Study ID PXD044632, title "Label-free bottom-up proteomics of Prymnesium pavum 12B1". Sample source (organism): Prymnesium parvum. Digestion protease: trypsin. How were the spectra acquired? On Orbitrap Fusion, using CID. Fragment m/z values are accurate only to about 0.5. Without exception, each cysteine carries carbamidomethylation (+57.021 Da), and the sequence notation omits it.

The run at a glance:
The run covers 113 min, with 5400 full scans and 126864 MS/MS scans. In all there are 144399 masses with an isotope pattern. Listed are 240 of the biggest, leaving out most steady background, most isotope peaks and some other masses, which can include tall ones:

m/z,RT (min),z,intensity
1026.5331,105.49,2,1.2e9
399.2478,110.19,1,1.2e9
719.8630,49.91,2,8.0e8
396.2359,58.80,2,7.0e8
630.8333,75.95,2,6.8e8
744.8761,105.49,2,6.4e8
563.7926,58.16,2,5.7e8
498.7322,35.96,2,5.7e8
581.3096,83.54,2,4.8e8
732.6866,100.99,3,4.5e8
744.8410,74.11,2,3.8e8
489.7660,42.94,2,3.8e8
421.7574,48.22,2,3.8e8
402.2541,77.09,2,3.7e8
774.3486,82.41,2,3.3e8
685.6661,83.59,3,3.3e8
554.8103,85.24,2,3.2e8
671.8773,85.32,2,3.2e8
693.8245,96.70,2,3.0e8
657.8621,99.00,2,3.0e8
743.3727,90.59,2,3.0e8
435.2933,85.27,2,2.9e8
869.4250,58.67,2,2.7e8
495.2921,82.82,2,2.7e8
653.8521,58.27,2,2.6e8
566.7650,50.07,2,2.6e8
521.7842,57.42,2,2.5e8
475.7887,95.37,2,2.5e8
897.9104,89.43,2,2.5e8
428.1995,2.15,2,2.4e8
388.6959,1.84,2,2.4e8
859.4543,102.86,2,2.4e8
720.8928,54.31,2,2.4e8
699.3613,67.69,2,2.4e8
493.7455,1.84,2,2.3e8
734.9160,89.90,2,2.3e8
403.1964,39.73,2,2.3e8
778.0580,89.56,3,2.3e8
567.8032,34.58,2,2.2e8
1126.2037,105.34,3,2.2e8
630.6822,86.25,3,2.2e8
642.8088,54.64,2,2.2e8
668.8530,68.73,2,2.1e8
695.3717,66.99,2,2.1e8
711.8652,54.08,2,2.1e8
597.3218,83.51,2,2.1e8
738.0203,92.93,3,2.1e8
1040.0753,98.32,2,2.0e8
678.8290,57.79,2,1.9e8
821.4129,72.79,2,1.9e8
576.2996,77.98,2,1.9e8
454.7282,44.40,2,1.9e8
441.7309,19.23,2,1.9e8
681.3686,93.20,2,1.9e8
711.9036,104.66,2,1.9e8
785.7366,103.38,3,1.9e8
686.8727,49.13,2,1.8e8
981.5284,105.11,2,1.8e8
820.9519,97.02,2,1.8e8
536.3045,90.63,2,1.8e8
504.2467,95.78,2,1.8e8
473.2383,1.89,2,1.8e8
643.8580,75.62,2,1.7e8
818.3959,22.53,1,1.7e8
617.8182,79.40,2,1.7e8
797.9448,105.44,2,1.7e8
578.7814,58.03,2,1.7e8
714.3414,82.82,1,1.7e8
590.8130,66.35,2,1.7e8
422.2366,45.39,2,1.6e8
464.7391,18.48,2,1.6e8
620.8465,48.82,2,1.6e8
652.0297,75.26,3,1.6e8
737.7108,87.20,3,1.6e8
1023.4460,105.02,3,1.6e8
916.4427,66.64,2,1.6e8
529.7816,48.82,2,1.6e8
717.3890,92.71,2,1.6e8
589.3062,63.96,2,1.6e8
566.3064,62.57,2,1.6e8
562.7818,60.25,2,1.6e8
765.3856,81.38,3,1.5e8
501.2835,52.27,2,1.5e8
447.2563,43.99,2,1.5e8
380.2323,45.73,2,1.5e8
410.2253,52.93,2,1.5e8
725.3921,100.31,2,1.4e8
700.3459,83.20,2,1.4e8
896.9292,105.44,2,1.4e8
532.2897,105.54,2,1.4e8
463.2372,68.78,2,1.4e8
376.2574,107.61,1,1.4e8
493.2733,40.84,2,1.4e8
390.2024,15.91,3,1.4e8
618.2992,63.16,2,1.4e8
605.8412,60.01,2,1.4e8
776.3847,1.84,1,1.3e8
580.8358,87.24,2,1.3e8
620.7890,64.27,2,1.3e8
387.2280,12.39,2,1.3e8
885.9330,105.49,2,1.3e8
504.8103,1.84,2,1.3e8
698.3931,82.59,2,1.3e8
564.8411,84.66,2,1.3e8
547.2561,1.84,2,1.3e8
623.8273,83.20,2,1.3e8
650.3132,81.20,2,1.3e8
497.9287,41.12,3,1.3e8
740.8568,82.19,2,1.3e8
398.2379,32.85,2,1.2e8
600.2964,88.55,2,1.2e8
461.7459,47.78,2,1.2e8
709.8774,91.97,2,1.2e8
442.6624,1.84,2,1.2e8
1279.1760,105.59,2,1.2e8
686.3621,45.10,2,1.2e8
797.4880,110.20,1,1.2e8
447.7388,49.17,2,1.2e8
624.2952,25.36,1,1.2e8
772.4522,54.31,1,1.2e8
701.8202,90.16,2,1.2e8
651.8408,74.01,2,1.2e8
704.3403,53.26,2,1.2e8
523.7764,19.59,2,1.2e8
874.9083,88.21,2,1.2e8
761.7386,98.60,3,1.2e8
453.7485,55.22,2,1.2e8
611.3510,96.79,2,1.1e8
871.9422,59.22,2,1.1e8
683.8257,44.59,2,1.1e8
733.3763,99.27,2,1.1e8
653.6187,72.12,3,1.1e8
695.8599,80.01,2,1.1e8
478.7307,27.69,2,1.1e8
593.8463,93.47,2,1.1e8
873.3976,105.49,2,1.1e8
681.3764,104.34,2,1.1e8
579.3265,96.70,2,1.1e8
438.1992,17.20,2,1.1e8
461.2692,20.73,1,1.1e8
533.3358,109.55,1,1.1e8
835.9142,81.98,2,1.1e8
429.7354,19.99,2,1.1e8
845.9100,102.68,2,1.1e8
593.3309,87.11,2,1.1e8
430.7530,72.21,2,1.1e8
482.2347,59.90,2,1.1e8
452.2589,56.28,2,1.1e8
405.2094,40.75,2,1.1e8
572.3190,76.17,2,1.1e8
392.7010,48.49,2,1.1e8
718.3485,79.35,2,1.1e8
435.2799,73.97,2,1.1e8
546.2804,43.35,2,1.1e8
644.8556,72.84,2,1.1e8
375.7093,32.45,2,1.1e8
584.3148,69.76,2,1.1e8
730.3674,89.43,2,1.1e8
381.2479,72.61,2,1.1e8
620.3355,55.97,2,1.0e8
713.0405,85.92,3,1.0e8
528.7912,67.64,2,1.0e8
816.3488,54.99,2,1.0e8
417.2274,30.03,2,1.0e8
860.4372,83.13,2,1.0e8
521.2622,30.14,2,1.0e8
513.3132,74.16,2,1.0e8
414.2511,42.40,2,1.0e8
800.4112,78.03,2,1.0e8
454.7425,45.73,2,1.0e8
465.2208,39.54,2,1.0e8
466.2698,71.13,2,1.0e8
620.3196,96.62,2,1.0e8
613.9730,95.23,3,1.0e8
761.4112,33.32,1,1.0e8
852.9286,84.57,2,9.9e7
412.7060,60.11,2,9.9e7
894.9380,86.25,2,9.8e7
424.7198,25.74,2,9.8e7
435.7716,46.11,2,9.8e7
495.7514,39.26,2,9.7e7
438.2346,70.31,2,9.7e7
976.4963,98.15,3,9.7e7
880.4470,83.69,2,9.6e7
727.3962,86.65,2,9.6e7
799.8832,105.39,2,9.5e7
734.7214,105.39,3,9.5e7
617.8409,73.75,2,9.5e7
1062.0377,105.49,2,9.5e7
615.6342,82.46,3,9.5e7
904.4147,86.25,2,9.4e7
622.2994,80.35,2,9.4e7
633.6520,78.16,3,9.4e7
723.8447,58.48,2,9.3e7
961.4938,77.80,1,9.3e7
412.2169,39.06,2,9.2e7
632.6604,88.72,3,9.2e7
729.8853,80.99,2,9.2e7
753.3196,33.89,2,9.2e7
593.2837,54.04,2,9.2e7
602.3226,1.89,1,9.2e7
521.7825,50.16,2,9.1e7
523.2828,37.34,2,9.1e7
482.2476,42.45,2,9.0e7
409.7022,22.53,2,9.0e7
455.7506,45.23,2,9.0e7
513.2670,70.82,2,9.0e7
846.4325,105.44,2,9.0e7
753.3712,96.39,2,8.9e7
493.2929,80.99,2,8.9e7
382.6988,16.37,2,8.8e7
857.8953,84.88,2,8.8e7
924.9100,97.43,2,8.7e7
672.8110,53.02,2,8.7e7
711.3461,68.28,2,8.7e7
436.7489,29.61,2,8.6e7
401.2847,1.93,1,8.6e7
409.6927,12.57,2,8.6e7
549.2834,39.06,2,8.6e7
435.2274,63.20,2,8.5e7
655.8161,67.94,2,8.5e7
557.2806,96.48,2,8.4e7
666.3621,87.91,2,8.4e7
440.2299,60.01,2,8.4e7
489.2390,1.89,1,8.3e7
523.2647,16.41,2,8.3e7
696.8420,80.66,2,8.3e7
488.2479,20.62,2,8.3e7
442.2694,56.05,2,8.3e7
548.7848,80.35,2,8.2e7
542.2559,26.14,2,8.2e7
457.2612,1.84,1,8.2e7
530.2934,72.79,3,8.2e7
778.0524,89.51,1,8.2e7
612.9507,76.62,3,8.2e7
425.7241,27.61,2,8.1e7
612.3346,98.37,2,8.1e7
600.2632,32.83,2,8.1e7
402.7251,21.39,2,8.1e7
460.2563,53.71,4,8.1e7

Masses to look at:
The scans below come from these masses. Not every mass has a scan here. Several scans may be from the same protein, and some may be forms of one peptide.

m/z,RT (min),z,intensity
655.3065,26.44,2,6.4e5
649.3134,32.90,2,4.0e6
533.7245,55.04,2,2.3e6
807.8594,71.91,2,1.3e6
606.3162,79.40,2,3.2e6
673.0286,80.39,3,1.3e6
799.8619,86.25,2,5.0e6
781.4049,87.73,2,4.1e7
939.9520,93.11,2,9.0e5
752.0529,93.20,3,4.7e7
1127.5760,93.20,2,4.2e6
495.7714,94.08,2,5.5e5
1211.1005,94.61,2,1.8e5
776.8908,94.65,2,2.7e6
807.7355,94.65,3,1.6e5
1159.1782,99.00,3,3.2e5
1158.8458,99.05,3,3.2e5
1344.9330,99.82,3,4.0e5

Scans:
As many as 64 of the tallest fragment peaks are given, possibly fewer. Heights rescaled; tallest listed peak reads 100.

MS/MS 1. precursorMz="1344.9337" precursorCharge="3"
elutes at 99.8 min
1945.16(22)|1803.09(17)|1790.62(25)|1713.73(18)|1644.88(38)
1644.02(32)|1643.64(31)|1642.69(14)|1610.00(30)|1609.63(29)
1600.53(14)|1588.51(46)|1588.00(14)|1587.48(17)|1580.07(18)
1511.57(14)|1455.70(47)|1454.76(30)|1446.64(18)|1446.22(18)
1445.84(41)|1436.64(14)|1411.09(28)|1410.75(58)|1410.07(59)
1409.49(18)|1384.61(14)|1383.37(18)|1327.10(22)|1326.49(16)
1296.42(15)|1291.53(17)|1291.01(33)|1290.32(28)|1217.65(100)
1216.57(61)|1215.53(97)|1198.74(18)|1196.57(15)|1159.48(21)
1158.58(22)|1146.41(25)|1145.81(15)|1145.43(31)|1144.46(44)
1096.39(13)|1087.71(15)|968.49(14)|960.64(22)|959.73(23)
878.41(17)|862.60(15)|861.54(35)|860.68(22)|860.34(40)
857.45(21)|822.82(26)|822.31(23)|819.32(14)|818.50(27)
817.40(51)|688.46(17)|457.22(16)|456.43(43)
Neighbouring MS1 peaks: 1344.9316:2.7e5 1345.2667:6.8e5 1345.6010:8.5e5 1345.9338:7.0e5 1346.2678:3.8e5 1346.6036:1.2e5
Top hit: [Acetyl]-ADTTKEEPTEAPAAGDEDDNGYAPEEEAQVEFQPLVK
Confidence: probable
Assignments: 456.43 (y4), 860.34 (y7), 959.73 (y8), 1087.71 (y9), 1158.58 (y10), 1713.73 (y15), 857.45 (y15++), 1290.32 (y23++), 1410.07 (y26++), 688.46 (b6), 817.40 (b7), 1144.46 (b10), 1215.53 (b11), 1454.76 (b14), 1511.57 (b15), 878.41 (b17++), 1587.48 (b30++), 1609.63 (b16-NH3), 1642.69 (y14 or b31-H2O++), 818.50 (b7 M+1), 1145.43 (b10 M+1), 1216.57 (b11 M+1)

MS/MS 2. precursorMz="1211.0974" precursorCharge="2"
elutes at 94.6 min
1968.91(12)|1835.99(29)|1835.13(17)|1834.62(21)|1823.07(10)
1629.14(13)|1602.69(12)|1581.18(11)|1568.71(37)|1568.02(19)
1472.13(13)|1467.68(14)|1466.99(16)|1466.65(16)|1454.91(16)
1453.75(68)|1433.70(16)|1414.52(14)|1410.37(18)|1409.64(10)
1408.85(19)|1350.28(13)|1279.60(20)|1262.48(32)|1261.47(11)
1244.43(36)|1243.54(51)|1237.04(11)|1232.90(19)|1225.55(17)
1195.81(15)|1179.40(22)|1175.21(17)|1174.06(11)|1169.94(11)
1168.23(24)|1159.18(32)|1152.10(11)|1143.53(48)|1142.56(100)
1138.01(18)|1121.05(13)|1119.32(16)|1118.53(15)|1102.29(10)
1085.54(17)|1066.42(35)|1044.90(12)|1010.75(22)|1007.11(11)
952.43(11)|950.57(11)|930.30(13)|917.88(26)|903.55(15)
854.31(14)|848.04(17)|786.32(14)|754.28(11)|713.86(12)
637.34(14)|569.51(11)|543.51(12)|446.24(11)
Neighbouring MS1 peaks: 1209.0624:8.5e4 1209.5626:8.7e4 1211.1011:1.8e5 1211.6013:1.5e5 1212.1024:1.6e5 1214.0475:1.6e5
Top hit: AGGGVGTSPGINPITPYSSAALDYR
Confidence: probable
Assignments: 637.34 (y5), 1142.56 (y10), 1243.54 (y11), 1453.75 (y13), 1568.02 (y14), 1835.13 (y17), 1118.53 (y22++), 854.31 (b11), 1279.60 (b15), 1968.91 (b22), 1225.55 (y11-H2O), 950.57 (b12-H2O), 1143.53 (y10 M+1), 1244.43 (y11 M+1), 1454.91 (y13 M+1)

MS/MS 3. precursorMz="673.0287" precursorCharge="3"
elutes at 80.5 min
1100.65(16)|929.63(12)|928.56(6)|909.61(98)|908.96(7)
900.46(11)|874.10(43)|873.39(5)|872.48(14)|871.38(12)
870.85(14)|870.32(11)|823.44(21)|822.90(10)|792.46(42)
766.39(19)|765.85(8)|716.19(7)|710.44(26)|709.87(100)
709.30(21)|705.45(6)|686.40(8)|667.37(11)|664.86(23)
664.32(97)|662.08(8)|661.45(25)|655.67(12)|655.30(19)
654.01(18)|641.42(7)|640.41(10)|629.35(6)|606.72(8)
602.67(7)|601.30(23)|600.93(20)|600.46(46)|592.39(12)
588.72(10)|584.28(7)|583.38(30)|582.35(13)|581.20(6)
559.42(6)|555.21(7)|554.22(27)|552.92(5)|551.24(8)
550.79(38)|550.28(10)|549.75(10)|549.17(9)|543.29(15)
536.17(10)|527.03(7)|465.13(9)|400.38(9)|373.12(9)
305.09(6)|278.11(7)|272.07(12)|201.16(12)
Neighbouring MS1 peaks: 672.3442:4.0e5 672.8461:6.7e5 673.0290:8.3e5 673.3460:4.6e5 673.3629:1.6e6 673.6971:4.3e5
Top hit: SLATNIPDHPTAIQVNGLR
Confidence: probable
Assignments: 686.40 (y6), 400.38 (y7++), 870.32 (y8), 709.87 (y13++), 766.39 (y14++), 823.44 (y15++), 549.17 (y15+++), 908.96 (y17++), 606.72 (y17+++), 201.16 (b2), 272.07 (b3), 373.12 (b4), 600.46 (b6), 582.35 (b6-H2O), 583.38 (b6-NH3), 667.37 (precursor-H2O+++), 584.28 (b6-NH3 M+1)

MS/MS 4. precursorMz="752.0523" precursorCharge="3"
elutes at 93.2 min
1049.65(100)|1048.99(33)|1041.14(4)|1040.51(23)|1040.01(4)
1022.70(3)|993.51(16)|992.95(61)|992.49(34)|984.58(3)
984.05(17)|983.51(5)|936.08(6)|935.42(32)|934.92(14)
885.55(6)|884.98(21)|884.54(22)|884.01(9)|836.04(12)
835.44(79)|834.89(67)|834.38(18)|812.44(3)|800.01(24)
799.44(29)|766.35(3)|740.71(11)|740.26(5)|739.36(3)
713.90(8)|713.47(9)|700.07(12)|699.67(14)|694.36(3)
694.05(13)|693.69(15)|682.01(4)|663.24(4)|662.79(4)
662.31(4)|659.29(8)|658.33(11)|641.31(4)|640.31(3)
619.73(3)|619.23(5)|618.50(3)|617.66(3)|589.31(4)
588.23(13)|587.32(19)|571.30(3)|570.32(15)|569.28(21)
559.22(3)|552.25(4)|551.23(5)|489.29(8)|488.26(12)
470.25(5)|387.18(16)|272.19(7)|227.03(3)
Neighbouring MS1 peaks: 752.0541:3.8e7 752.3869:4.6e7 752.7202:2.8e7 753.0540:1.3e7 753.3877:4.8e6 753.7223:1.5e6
Top hit: SALDTVATATSNLDKNYGITAK
Confidence: probable
Assignments: 766.35 (y7), 662.31 (y12++), 834.89 (y16++), 934.92 (y18++), 992.49 (y19++), 1048.99 (y20++), 699.67 (y20+++), 272.19 (b3), 387.18 (b4), 488.26 (b5), 587.32 (b6), 658.33 (b7), 470.25 (b5-H2O), 569.28 (b6-H2O), 640.31 (b7-H2O), 812.44 (b9-H2O)

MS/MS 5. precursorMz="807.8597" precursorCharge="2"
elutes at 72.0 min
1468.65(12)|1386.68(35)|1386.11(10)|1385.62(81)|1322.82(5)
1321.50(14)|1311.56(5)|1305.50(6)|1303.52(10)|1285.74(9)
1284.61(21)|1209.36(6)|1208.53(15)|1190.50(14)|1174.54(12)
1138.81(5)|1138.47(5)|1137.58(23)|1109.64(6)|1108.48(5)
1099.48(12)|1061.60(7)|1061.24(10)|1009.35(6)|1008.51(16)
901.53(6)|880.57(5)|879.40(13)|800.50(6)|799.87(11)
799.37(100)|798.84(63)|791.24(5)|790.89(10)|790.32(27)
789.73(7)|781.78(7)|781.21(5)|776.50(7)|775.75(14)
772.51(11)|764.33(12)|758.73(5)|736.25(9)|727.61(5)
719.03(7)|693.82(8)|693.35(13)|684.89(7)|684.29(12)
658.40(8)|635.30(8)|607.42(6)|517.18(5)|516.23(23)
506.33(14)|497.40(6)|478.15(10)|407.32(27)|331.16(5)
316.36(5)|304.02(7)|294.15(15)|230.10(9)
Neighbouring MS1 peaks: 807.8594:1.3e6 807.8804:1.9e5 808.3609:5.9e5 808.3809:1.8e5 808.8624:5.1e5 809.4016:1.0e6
Top hit: TQTM[Oxidation]EEDEEVLFK
Confidence: confident
Assignments: 294.15 (y2), 407.32 (y3), 506.33 (y4), 635.30 (y5), 764.33 (y6), 879.40 (y7), 1008.51 (y8), 1137.58 (y9), 1284.61 (y10), 1385.62 (y11), 693.35 (y11++), 230.10 (b2), 331.16 (b3), 478.15 (b4), 607.42 (b5), 736.25 (b6), 1208.53 (b10), 1321.50 (b11), 1468.65 (b12), 684.29 (y11-H2O++), 1190.50 (b10-H2O), 1303.52 (b11-H2O), 798.84 (precursor-H2O++), 880.57 (y7 M+1), 1009.35 (y8 M+1), 1138.47 (y9 M+1), 1209.36 (b10 M+1), 1285.74 (y10 M+1)

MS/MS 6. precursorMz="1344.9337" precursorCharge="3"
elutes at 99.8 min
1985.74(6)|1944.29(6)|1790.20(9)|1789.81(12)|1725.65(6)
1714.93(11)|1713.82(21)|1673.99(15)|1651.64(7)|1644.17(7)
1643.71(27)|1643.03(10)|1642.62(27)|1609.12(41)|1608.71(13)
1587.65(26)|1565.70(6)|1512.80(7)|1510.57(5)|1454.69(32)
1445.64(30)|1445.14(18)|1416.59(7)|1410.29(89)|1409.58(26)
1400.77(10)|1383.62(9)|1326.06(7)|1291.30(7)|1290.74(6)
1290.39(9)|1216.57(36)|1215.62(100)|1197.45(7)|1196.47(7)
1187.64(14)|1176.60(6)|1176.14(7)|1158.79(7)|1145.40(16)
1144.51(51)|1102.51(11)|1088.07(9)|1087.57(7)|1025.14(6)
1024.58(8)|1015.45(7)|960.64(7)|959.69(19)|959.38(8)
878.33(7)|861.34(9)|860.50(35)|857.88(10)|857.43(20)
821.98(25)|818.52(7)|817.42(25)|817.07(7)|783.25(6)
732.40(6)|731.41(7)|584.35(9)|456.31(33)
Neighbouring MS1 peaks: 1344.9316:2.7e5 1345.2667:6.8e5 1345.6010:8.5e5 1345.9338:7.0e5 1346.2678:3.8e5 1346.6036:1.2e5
The same precursor as scan 1 and at about the same time. Recurring here: that scan's y7, y8, y9, y10, y15, y15++, y23++ and y26++.
Top hit: [Acetyl]-ADTTKEEPTEAPAAGDEDDNGYAPEEEAQVEFQPLVK
Confidence: probable
Assignments: 456.31 (y4), 584.35 (y5), 731.41 (y6), 860.50 (y7), 959.69 (y8), 1087.57 (y9), 1158.79 (y10), 1416.59 (y12), 821.98 (y14++), 1713.82 (y15), 857.43 (y15++), 1024.58 (y18++), 1290.39 (y23++), 1326.06 (y24++), 1409.58 (y26++), 1445.64 (y27++), 1609.12 (y30++), 817.42 (b7), 1015.45 (b9), 1144.51 (b10), 1215.62 (b11), 1383.62 (b13), 1454.69 (b14), 878.33 (b17++), 1985.74 (b19), 1196.47 (b23++), 1587.65 (b30++), 1651.64 (b31++), 1725.65 (b32++), 1944.29 (b36++), 1400.77 (y26-H2O++), 1642.62 (y14 or b31-H2O++), 818.52 (b7 M+1), 861.34 (y7 M+1), 960.64 (y8 M+1), 1145.40 (b10 M+1), 1216.57 (b11 M+1), 1714.93 (y15 M+1)

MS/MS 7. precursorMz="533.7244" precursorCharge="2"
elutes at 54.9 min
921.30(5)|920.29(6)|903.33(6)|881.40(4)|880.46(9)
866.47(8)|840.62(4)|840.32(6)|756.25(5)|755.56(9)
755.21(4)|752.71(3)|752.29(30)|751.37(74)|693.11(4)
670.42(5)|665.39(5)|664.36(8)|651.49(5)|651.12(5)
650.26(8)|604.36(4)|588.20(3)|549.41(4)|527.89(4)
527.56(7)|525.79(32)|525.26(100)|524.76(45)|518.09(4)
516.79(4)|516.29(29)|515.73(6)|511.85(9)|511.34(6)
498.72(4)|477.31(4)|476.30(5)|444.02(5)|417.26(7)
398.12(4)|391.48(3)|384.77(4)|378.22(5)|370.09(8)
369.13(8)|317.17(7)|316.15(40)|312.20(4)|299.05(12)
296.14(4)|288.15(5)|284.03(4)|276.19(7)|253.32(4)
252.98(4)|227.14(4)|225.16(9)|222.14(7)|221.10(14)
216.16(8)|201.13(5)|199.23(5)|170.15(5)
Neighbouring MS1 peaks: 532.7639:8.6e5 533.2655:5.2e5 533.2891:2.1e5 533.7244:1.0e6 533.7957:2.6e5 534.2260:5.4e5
Top hit: WESDSWEK
Confidence: confident
Assignments: 276.19 (y2), 664.36 (y5), 751.37 (y6), 880.46 (y7), 316.15 (b2), 920.29 (b7), 288.15 (a2), 524.76 (precursor-H2O++), 752.29 (y6 M+1), 881.40 (y7 M+1)

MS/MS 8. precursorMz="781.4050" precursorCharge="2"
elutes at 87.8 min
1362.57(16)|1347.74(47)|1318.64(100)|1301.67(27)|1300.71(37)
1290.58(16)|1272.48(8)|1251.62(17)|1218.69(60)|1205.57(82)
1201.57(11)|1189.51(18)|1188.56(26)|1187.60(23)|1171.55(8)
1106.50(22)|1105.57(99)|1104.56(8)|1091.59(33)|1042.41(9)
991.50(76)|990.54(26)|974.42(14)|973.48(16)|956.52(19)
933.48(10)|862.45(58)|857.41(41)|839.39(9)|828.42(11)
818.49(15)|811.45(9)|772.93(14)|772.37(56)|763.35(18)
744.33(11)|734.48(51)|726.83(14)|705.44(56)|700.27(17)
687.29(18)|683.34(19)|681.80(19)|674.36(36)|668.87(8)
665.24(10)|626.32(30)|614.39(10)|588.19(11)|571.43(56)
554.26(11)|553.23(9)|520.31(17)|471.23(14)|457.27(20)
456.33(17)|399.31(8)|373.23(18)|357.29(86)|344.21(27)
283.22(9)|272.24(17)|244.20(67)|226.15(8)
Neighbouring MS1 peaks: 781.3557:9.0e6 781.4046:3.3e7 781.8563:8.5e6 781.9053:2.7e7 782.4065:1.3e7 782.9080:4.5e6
Top hit: TLELNEQYDVLPK
Confidence: confident
Assignments: 244.20 (y2), 357.29 (y3), 456.33 (y4), 734.48 (y6), 862.45 (y7), 991.50 (y8), 1105.57 (y9), 1218.69 (y10), 1347.74 (y11), 674.36 (y11++), 344.21 (b3), 457.27 (b4), 700.27 (b6), 828.42 (b7), 1205.57 (b10), 1318.64 (b11), 226.15 (y2-H2O), 554.26 (b5-NH3), 683.34 (b6-NH3), 811.45 (b7-NH3), 1187.60 (b10-H2O), 1188.56 (b10-NH3), 1300.71 (b11-H2O), 553.23 (b5-H2O or y9++), 571.43 (y5 or b5), 973.48 (b8-H2O or y8-H2O), 772.37 (precursor-H2O++), 1189.51 (b10-NH3 M+1)

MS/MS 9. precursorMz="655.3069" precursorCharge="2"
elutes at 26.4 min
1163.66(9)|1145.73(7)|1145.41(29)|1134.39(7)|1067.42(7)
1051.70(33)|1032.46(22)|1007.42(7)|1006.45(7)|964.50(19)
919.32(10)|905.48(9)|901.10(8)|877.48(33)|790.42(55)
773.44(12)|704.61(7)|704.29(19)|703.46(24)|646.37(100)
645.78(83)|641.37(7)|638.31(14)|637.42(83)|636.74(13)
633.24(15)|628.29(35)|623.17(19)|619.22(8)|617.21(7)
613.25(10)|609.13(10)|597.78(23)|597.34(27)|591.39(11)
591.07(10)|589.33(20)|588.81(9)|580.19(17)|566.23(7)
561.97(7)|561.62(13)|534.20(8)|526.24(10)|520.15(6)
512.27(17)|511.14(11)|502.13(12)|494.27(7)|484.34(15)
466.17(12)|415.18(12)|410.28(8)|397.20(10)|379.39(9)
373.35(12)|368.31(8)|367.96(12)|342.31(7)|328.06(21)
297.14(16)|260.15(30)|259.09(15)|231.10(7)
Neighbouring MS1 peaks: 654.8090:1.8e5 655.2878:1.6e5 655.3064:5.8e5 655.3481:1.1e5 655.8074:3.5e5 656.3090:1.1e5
Top hit: EESSSSNSEIIK
Confidence: confident
Assignments: 260.15 (y2), 373.35 (y3), 589.33 (y5), 703.46 (y6), 790.42 (y7), 877.48 (y8), 964.50 (y9), 1051.70 (y10), 526.24 (y10++), 591.07 (y11++), 259.09 (b2), 520.15 (b5), 484.34 (y4-H2O), 773.44 (y7-NH3), 328.06 (b3-H2O), 415.18 (b4-H2O), 919.32 (b9-H2O), 1032.46 (b10-H2O), 1145.41 (b11-H2O), 231.10 (a2), 646.37 (precursor-H2O++)

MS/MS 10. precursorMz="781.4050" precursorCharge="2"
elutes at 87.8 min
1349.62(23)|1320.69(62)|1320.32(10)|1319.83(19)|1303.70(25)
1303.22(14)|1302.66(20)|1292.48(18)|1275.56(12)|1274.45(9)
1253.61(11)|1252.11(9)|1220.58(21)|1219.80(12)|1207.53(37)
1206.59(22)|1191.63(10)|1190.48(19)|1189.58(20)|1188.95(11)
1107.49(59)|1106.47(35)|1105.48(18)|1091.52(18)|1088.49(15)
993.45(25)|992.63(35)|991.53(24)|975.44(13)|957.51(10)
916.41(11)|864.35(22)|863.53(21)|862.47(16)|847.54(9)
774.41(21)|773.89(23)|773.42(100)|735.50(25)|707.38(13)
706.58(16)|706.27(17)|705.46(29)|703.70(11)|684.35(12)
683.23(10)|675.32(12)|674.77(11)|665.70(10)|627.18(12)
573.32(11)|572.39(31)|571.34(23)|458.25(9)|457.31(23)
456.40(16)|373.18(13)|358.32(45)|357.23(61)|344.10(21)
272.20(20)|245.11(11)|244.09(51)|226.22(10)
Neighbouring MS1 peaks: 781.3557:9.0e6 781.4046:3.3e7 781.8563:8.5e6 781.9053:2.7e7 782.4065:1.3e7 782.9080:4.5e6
The same precursor as scan 8 and at about the same time. Recurring here: that scan's b3, b4, y2, y3, y4, y7, y8 and y9.
Top hit: TLELNEQYDVLPK
Confidence: confident
Assignments: 244.09 (y2), 357.23 (y3), 456.40 (y4), 862.47 (y7), 991.53 (y8), 1105.48 (y9), 344.10 (b3), 457.31 (b4), 1106.47 (b9), 226.22 (y2-H2O), 683.23 (b6-NH3), 571.34 (b5 or y5), 1088.49 (b9-H2O or y9-NH3), 458.25 (b4 M+1)

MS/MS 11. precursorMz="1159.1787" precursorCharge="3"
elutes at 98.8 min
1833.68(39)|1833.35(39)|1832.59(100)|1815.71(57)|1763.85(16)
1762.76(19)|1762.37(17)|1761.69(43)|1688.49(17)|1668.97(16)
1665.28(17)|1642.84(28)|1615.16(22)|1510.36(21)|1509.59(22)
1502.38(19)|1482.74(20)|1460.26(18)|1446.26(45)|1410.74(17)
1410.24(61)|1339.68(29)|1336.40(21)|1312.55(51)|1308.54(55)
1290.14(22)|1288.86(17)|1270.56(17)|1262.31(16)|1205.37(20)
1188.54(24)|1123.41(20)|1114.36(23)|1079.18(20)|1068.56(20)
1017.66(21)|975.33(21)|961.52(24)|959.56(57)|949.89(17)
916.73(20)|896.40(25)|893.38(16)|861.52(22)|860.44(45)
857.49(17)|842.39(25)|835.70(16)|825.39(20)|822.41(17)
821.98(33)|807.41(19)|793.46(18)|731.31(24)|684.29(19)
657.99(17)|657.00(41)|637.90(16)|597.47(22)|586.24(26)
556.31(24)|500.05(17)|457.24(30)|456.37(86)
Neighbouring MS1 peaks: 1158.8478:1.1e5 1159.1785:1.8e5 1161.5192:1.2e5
Top hit: EEPTEAPAAGDEDDNGYAPEEEAQVEFQPLVK as its M+1 isotope
Confidence: probable
Alternatives: EEPTEAPAAGDEDDN[Deamidated]GYAPEEEAQVEFQPLVK (unlikely)
Assignments (first sequence): 456.37 (y4), 731.31 (y6), 860.44 (y7), 959.56 (y8), 1642.84 (y14), 821.98 (y14++), 857.49 (y15++), 1290.14 (y23++), 1509.59 (y28++), 586.24 (b5), 825.39 (b8), 896.40 (b9), 1068.56 (b11), 1312.55 (b13), 657.00 (b13++), 1761.69 (b17), 1832.59 (b18), 916.73 (b18++), 1446.26 (b27++), 1615.16 (b30++), 842.39 (y7-H2O), 807.41 (b8-H2O), 861.52 (y7 M+1)

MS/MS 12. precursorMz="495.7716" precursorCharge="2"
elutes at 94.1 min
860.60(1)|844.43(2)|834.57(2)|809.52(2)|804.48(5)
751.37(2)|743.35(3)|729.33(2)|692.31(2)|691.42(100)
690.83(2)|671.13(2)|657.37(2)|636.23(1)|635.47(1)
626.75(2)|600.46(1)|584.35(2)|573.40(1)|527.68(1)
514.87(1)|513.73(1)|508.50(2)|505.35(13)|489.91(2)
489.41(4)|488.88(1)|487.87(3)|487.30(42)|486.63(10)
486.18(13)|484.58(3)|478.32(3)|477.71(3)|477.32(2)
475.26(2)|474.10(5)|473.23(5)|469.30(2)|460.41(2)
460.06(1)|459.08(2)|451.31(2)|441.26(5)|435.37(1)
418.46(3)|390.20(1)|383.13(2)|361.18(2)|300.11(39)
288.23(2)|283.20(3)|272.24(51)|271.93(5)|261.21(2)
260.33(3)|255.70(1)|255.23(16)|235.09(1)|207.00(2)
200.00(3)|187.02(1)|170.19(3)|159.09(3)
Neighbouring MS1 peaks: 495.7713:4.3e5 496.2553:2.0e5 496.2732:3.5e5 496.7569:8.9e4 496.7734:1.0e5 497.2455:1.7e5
Top hit: WLWSGTIK
Confidence: confident
Assignments: 260.33 (y2), 361.18 (y3), 418.46 (y4), 505.35 (y5), 691.42 (y6), 804.48 (y7), 300.11 (b2), 486.18 (b3), 272.24 (a2), 486.63 (precursor-H2O++), 692.31 (y6 M+1)

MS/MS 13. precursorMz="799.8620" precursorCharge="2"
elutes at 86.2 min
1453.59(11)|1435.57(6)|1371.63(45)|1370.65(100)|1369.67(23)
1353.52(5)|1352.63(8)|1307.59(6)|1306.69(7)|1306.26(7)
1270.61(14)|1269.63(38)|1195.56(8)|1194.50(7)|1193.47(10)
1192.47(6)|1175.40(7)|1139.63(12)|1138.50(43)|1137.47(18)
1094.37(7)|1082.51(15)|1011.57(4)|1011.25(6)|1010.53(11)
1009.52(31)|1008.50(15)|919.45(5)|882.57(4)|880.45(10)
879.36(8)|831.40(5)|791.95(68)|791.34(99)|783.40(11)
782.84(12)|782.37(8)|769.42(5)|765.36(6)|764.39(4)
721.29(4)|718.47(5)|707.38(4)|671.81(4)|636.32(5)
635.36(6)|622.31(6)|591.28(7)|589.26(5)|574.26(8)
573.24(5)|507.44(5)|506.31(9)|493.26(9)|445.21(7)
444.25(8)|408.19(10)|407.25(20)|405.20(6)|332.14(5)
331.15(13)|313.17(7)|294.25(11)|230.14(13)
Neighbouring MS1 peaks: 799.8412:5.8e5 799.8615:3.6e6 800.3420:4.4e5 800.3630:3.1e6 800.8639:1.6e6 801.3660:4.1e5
Compared with scan 5, this peptide measures about 16.00 Da lighter. Recurring here: scan 5's y2, y3, y4, y5, y6, y7, y8 and y9. Shifted by that mass: scan 5's b5 to 591.28, b10 to 1192.47, y11 to 1369.67.
Top hit: TQTMEEDEEVLFK
Confidence: confident
Assignments: 294.25 (y2), 407.25 (y3), 506.31 (y4), 635.36 (y5), 764.39 (y6), 879.36 (y7), 1008.50 (y8), 1137.47 (y9), 1369.67 (y11), 230.14 (b2), 331.15 (b3), 591.28 (b5), 1192.47 (b10), 1352.63 (y11-NH3), 313.17 (b3-H2O), 444.25 (b4-H2O), 573.24 (b5-H2O), 574.26 (b5-NH3), 1175.40 (b10-NH3), 1435.57 (b12-NH3), 791.34 (precursor-H2O++), 1353.52 (y11-NH3 M+1)

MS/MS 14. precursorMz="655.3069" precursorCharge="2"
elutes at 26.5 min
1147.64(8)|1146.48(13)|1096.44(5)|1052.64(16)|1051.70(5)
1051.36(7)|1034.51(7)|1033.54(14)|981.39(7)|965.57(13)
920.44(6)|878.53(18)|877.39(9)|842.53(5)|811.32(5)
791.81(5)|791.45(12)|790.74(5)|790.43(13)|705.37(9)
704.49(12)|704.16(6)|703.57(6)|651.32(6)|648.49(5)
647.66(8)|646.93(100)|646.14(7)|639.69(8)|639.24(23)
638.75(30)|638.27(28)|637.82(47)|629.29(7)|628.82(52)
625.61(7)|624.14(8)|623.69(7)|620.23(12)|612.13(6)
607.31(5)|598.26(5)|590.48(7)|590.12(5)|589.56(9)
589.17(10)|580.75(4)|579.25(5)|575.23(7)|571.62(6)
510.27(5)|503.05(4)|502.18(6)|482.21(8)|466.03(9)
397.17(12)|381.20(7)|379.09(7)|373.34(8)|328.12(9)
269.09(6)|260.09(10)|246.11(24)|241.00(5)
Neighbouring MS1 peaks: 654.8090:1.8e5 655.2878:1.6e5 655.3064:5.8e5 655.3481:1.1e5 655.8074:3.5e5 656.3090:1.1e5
The same precursor as scan 9 and at about the same time. Shared peaks include that scan's y2, y3, y7, y8 and y10.
Top hit: EESSSSNSEIIK
Confidence: confident
Assignments: 260.09 (y2), 373.34 (y3), 790.43 (y7), 877.39 (y8), 1051.36 (y10), 607.31 (b6), 241.00 (b2-H2O), 328.12 (b3-H2O), 704.16 (b7-NH3), 1146.48 (b11-NH3), 579.25 (a6), 589.17 (y5 or b6-H2O), 1147.64 (b11-NH3 M+1)

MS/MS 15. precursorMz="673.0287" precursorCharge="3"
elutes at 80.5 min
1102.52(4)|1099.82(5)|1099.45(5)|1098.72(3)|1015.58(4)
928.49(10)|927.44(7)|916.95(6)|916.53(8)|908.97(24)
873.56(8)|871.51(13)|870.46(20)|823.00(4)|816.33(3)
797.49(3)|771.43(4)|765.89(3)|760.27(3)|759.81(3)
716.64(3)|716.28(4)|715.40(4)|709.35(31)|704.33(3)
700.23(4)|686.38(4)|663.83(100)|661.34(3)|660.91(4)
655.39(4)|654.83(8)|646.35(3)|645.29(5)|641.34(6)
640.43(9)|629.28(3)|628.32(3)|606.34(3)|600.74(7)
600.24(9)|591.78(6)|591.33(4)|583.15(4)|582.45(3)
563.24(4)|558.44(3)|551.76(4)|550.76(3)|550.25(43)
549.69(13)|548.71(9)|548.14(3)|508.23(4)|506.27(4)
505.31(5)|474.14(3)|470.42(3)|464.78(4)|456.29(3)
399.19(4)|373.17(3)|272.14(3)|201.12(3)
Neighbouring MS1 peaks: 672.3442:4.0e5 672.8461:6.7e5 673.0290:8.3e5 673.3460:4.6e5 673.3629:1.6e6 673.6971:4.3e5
The same precursor as scan 3 and at about the same time. Recurring here: scan 3's b2, b3, b4, b6, y6, y8, y15++ and y17++.
Top hit: SLATNIPDHPTAIQVNGLR
Confidence: confident
Assignments: 558.44 (y5), 686.38 (y6), 870.46 (y8), 660.91 (y12++), 709.35 (y13++), 765.89 (y14++), 823.00 (y15++), 873.56 (y16++), 908.97 (y17++), 201.12 (b2), 272.14 (b3), 373.17 (b4), 600.24 (b6), 871.51 (y8 M+1)

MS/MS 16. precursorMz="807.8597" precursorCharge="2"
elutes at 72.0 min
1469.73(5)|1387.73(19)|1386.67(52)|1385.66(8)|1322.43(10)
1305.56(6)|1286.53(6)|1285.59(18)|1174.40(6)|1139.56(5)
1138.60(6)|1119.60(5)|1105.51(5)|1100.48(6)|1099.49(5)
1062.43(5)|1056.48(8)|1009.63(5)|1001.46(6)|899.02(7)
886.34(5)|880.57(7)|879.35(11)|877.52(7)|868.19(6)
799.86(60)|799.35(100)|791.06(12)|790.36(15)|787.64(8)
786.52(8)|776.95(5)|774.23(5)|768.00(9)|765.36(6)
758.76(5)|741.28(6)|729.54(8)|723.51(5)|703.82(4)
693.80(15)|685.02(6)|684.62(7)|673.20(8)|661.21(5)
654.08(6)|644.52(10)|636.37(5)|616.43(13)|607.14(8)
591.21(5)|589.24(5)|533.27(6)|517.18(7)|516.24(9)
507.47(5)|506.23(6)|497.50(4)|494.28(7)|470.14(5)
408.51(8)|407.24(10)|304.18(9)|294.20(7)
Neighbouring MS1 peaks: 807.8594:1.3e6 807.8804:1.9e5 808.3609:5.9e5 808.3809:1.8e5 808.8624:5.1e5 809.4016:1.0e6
Same precursor as scan 5 and at about the same time. Shared peaks include that scan's b5, y2, y3, y4, y7, y11 and y11++.
Top hit: TQTM[Oxidation]EEDEEVLFK
Confidence: confident
Assignments: 294.20 (y2), 407.24 (y3), 506.23 (y4), 879.35 (y7), 1385.66 (y11), 693.80 (y11++), 607.14 (b5), 1119.60 (y9-H2O), 589.24 (b5-H2O)

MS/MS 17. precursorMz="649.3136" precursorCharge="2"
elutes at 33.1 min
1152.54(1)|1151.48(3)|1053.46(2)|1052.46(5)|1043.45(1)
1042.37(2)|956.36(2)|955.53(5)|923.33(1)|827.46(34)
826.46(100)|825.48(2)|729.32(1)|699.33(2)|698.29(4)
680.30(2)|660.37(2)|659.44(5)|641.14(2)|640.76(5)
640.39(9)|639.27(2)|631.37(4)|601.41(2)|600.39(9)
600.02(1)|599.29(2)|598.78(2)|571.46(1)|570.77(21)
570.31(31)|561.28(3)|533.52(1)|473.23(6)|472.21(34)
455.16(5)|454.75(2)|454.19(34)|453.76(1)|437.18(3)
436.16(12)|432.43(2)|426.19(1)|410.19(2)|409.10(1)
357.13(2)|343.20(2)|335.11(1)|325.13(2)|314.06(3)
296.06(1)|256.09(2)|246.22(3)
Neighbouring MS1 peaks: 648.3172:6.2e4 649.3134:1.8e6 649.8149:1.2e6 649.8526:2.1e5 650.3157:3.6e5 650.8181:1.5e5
Top hit: TGPSEPEPAGEVK
Confidence: confident
Assignments: 246.22 (y2), 600.39 (y6), 826.46 (y8), 955.53 (y9), 570.31 (y11++), 598.78 (y12++), 343.20 (b4), 472.21 (b5), 698.29 (b7), 1052.46 (b11), 1151.48 (b12), 561.28 (y11-H2O++), 325.13 (b4-H2O), 454.19 (b5-H2O), 680.30 (b7-H2O), 640.39 (precursor-H2O++), 473.23 (b5 M+1), 601.41 (y6 M+1), 699.33 (b7 M+1), 827.46 (y8 M+1), 956.36 (y9 M+1), 1053.46 (b11 M+1), 1152.54 (b12 M+1)

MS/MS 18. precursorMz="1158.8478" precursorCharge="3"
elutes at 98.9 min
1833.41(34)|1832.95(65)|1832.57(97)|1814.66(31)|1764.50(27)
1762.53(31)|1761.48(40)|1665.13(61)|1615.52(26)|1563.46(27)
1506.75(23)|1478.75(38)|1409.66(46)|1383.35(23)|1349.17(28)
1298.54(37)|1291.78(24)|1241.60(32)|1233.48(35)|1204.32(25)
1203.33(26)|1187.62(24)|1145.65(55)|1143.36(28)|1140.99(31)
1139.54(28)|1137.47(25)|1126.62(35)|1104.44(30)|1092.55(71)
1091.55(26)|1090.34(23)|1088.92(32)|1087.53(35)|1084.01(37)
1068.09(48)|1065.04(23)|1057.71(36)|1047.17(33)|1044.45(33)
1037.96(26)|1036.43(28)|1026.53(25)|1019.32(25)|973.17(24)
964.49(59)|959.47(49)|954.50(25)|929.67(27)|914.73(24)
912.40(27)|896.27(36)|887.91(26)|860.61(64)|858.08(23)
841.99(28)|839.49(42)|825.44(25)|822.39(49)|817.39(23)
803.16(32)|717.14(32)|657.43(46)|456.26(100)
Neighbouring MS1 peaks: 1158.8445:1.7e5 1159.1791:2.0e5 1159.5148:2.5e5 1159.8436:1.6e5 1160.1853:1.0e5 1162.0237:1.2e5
Relative to scan 1, the neutral mass is about 558.26 Da lighter. Shared peaks include that scan's y4, y7, y8, y9 and y26++. Shifted by that mass: that scan's b14 to 896.27 (b9 here).
Top hit: EEPTEAPAAGDEDDNGYAPEEEAQVEFQPLVK
Confidence: probable
Assignments: 456.26 (y4), 860.61 (y7), 959.47 (y8), 1087.53 (y9), 1139.54 (y20++), 1409.66 (y26++), 825.44 (b8), 896.27 (b9), 1761.48 (b17), 1832.57 (b18), 1615.52 (b30++), 1665.13 (b31++), 1762.53 (b17 M+1)

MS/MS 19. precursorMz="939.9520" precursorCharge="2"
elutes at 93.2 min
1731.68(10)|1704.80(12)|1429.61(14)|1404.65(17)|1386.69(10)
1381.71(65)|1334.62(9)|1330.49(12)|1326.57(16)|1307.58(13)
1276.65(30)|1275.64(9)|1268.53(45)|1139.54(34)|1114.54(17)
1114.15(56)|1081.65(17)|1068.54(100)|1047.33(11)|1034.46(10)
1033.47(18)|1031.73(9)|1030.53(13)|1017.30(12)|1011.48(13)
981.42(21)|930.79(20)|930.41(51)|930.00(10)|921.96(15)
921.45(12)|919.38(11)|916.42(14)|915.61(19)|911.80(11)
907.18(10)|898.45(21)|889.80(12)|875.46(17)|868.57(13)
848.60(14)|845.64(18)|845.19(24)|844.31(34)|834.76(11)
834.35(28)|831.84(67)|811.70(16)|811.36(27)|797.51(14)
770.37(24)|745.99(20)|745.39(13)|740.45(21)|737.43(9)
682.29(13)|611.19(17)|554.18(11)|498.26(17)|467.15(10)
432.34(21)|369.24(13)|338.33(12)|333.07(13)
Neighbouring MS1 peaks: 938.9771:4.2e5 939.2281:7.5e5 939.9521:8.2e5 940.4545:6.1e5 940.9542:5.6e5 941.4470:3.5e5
Top hit: TDPAIIEAGLQDTSEYR
Confidence: confident
Assignments: 338.33 (y2), 467.15 (y3), 554.18 (y4), 770.37 (y6), 898.45 (y7), 1011.48 (y8), 1068.54 (y9), 1139.54 (y10), 1268.53 (y11), 1381.71 (y12), 831.84 (y15++), 498.26 (b5), 740.45 (b7), 811.36 (b8), 868.57 (b9), 981.42 (b10), 1704.80 (b16), 1307.58 (b13-H2O), 1081.65 (a11)

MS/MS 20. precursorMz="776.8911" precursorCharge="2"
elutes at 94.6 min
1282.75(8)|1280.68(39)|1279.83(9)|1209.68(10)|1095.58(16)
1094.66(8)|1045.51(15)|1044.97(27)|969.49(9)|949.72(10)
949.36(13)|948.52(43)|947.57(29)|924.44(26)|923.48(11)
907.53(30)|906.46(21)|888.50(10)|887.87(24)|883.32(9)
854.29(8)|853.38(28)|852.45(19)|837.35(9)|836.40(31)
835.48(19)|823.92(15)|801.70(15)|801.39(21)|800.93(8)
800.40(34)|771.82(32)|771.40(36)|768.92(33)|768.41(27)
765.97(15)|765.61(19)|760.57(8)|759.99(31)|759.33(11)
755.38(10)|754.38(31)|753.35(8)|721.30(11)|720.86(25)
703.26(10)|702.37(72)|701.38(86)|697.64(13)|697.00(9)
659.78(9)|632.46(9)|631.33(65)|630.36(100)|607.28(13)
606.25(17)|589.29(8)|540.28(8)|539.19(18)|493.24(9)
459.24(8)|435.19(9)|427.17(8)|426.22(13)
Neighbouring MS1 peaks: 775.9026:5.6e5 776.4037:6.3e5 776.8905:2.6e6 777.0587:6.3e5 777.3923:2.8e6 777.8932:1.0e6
Top hit: ICANFFVAPGTDLK
Confidence: probable
Assignments: 630.36 (y6), 701.38 (y7), 800.40 (y8), 947.57 (y9), 1094.66 (y10), 1279.83 (y12), 459.24 (b4), 606.25 (b5), 753.35 (b6), 852.45 (b7), 923.48 (b8), 589.29 (b5-NH3), 835.48 (b7-NH3), 906.46 (b8-NH3)

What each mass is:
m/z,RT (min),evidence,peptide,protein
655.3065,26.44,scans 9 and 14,EESSSSNSEIIK,Flagellar associated protein (A0AB34IB28)
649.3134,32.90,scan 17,TGPSEPEPAGEVK,RanBD1 domain-containing protein (A0AB34JL32)
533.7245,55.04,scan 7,WESDSWEK,RanBD1 domain-containing protein (A0AB34JL32)
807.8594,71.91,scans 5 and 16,TQTM[Oxidation]EEDEEVLFK,RanBD1 domain-containing protein (A0AB34JL32)
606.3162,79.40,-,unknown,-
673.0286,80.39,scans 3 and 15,SLATNIPDHPTAIQVNGLR,Flagellar associated protein (A0AB34IB28)
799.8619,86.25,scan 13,TQTMEEDEEVLFK,RanBD1 domain-containing protein (A0AB34JL32)
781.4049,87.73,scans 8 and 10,TLELNEQYDVLPK,Uncharacterized protein (A0AB34JY14)
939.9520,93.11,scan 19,TDPAIIEAGLQDTSEYR,Flagellar associated protein (A0AB34IB28)
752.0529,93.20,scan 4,SALDTVATATSNLDKNYGITAK,Uncharacterized protein (A0AB34JY14)
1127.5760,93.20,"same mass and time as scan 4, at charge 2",SALDTVATATSNLDKNYGITAK,Uncharacterized protein (A0AB34JY14)
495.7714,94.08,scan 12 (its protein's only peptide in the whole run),WLWSGTIK,NECAP PHear domain-containing protein (A0AB34JM47) (rests on one peptide)
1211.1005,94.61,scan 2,AGGGVGTSPGINPITPYSSAALDYR,Flagellar associated protein (A0AB34IB28)
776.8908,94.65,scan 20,ICANFFVAPGTDLK,RanBD1 domain-containing protein (A0AB34JL32)
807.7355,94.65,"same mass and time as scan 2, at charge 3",AGGGVGTSPGINPITPYSSAALDYR,Flagellar associated protein (A0AB34IB28)
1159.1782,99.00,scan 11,EEPTEAPAAGDEDDNGYAPEEEAQVEFQPLVK as its M+1 isotope,RanBD1 domain-containing protein (A0AB34JL32)
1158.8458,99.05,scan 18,EEPTEAPAAGDEDDNGYAPEEEAQVEFQPLVK,RanBD1 domain-containing protein (A0AB34JL32)
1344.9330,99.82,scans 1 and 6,[Acetyl]-ADTTKEEPTEAPAAGDEDDNGYAPEEEAQVEFQPLVK,RanBD1 domain-containing protein (A0AB34JL32)

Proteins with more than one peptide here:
- Scans 1, 5, 6, 7, 11, 13, 16, 17, 18 and 20: 6 peptides of RanBD1 domain-containing protein (AB1Y20_021016, A0AB34JL32). These scans cover residues 2-38, 44-56, 64-71, 107-120 and 176-188 of its 217 residues.
- Scans 2, 3, 9, 14, 15 and 19: 4 peptides of Flagellar associated protein (AB1Y20_016575, A0AB34IB28). These scans cover residues 20-44, 112-130, 222-233 and 371-387 of its 412 residues.
- Scans 4, 8 and 10: 2 peptides of Uncharacterized protein (AB1Y20_020647, A0AB34JY14). These scans cover residues 106-118 and 121-142 of its 187 residues.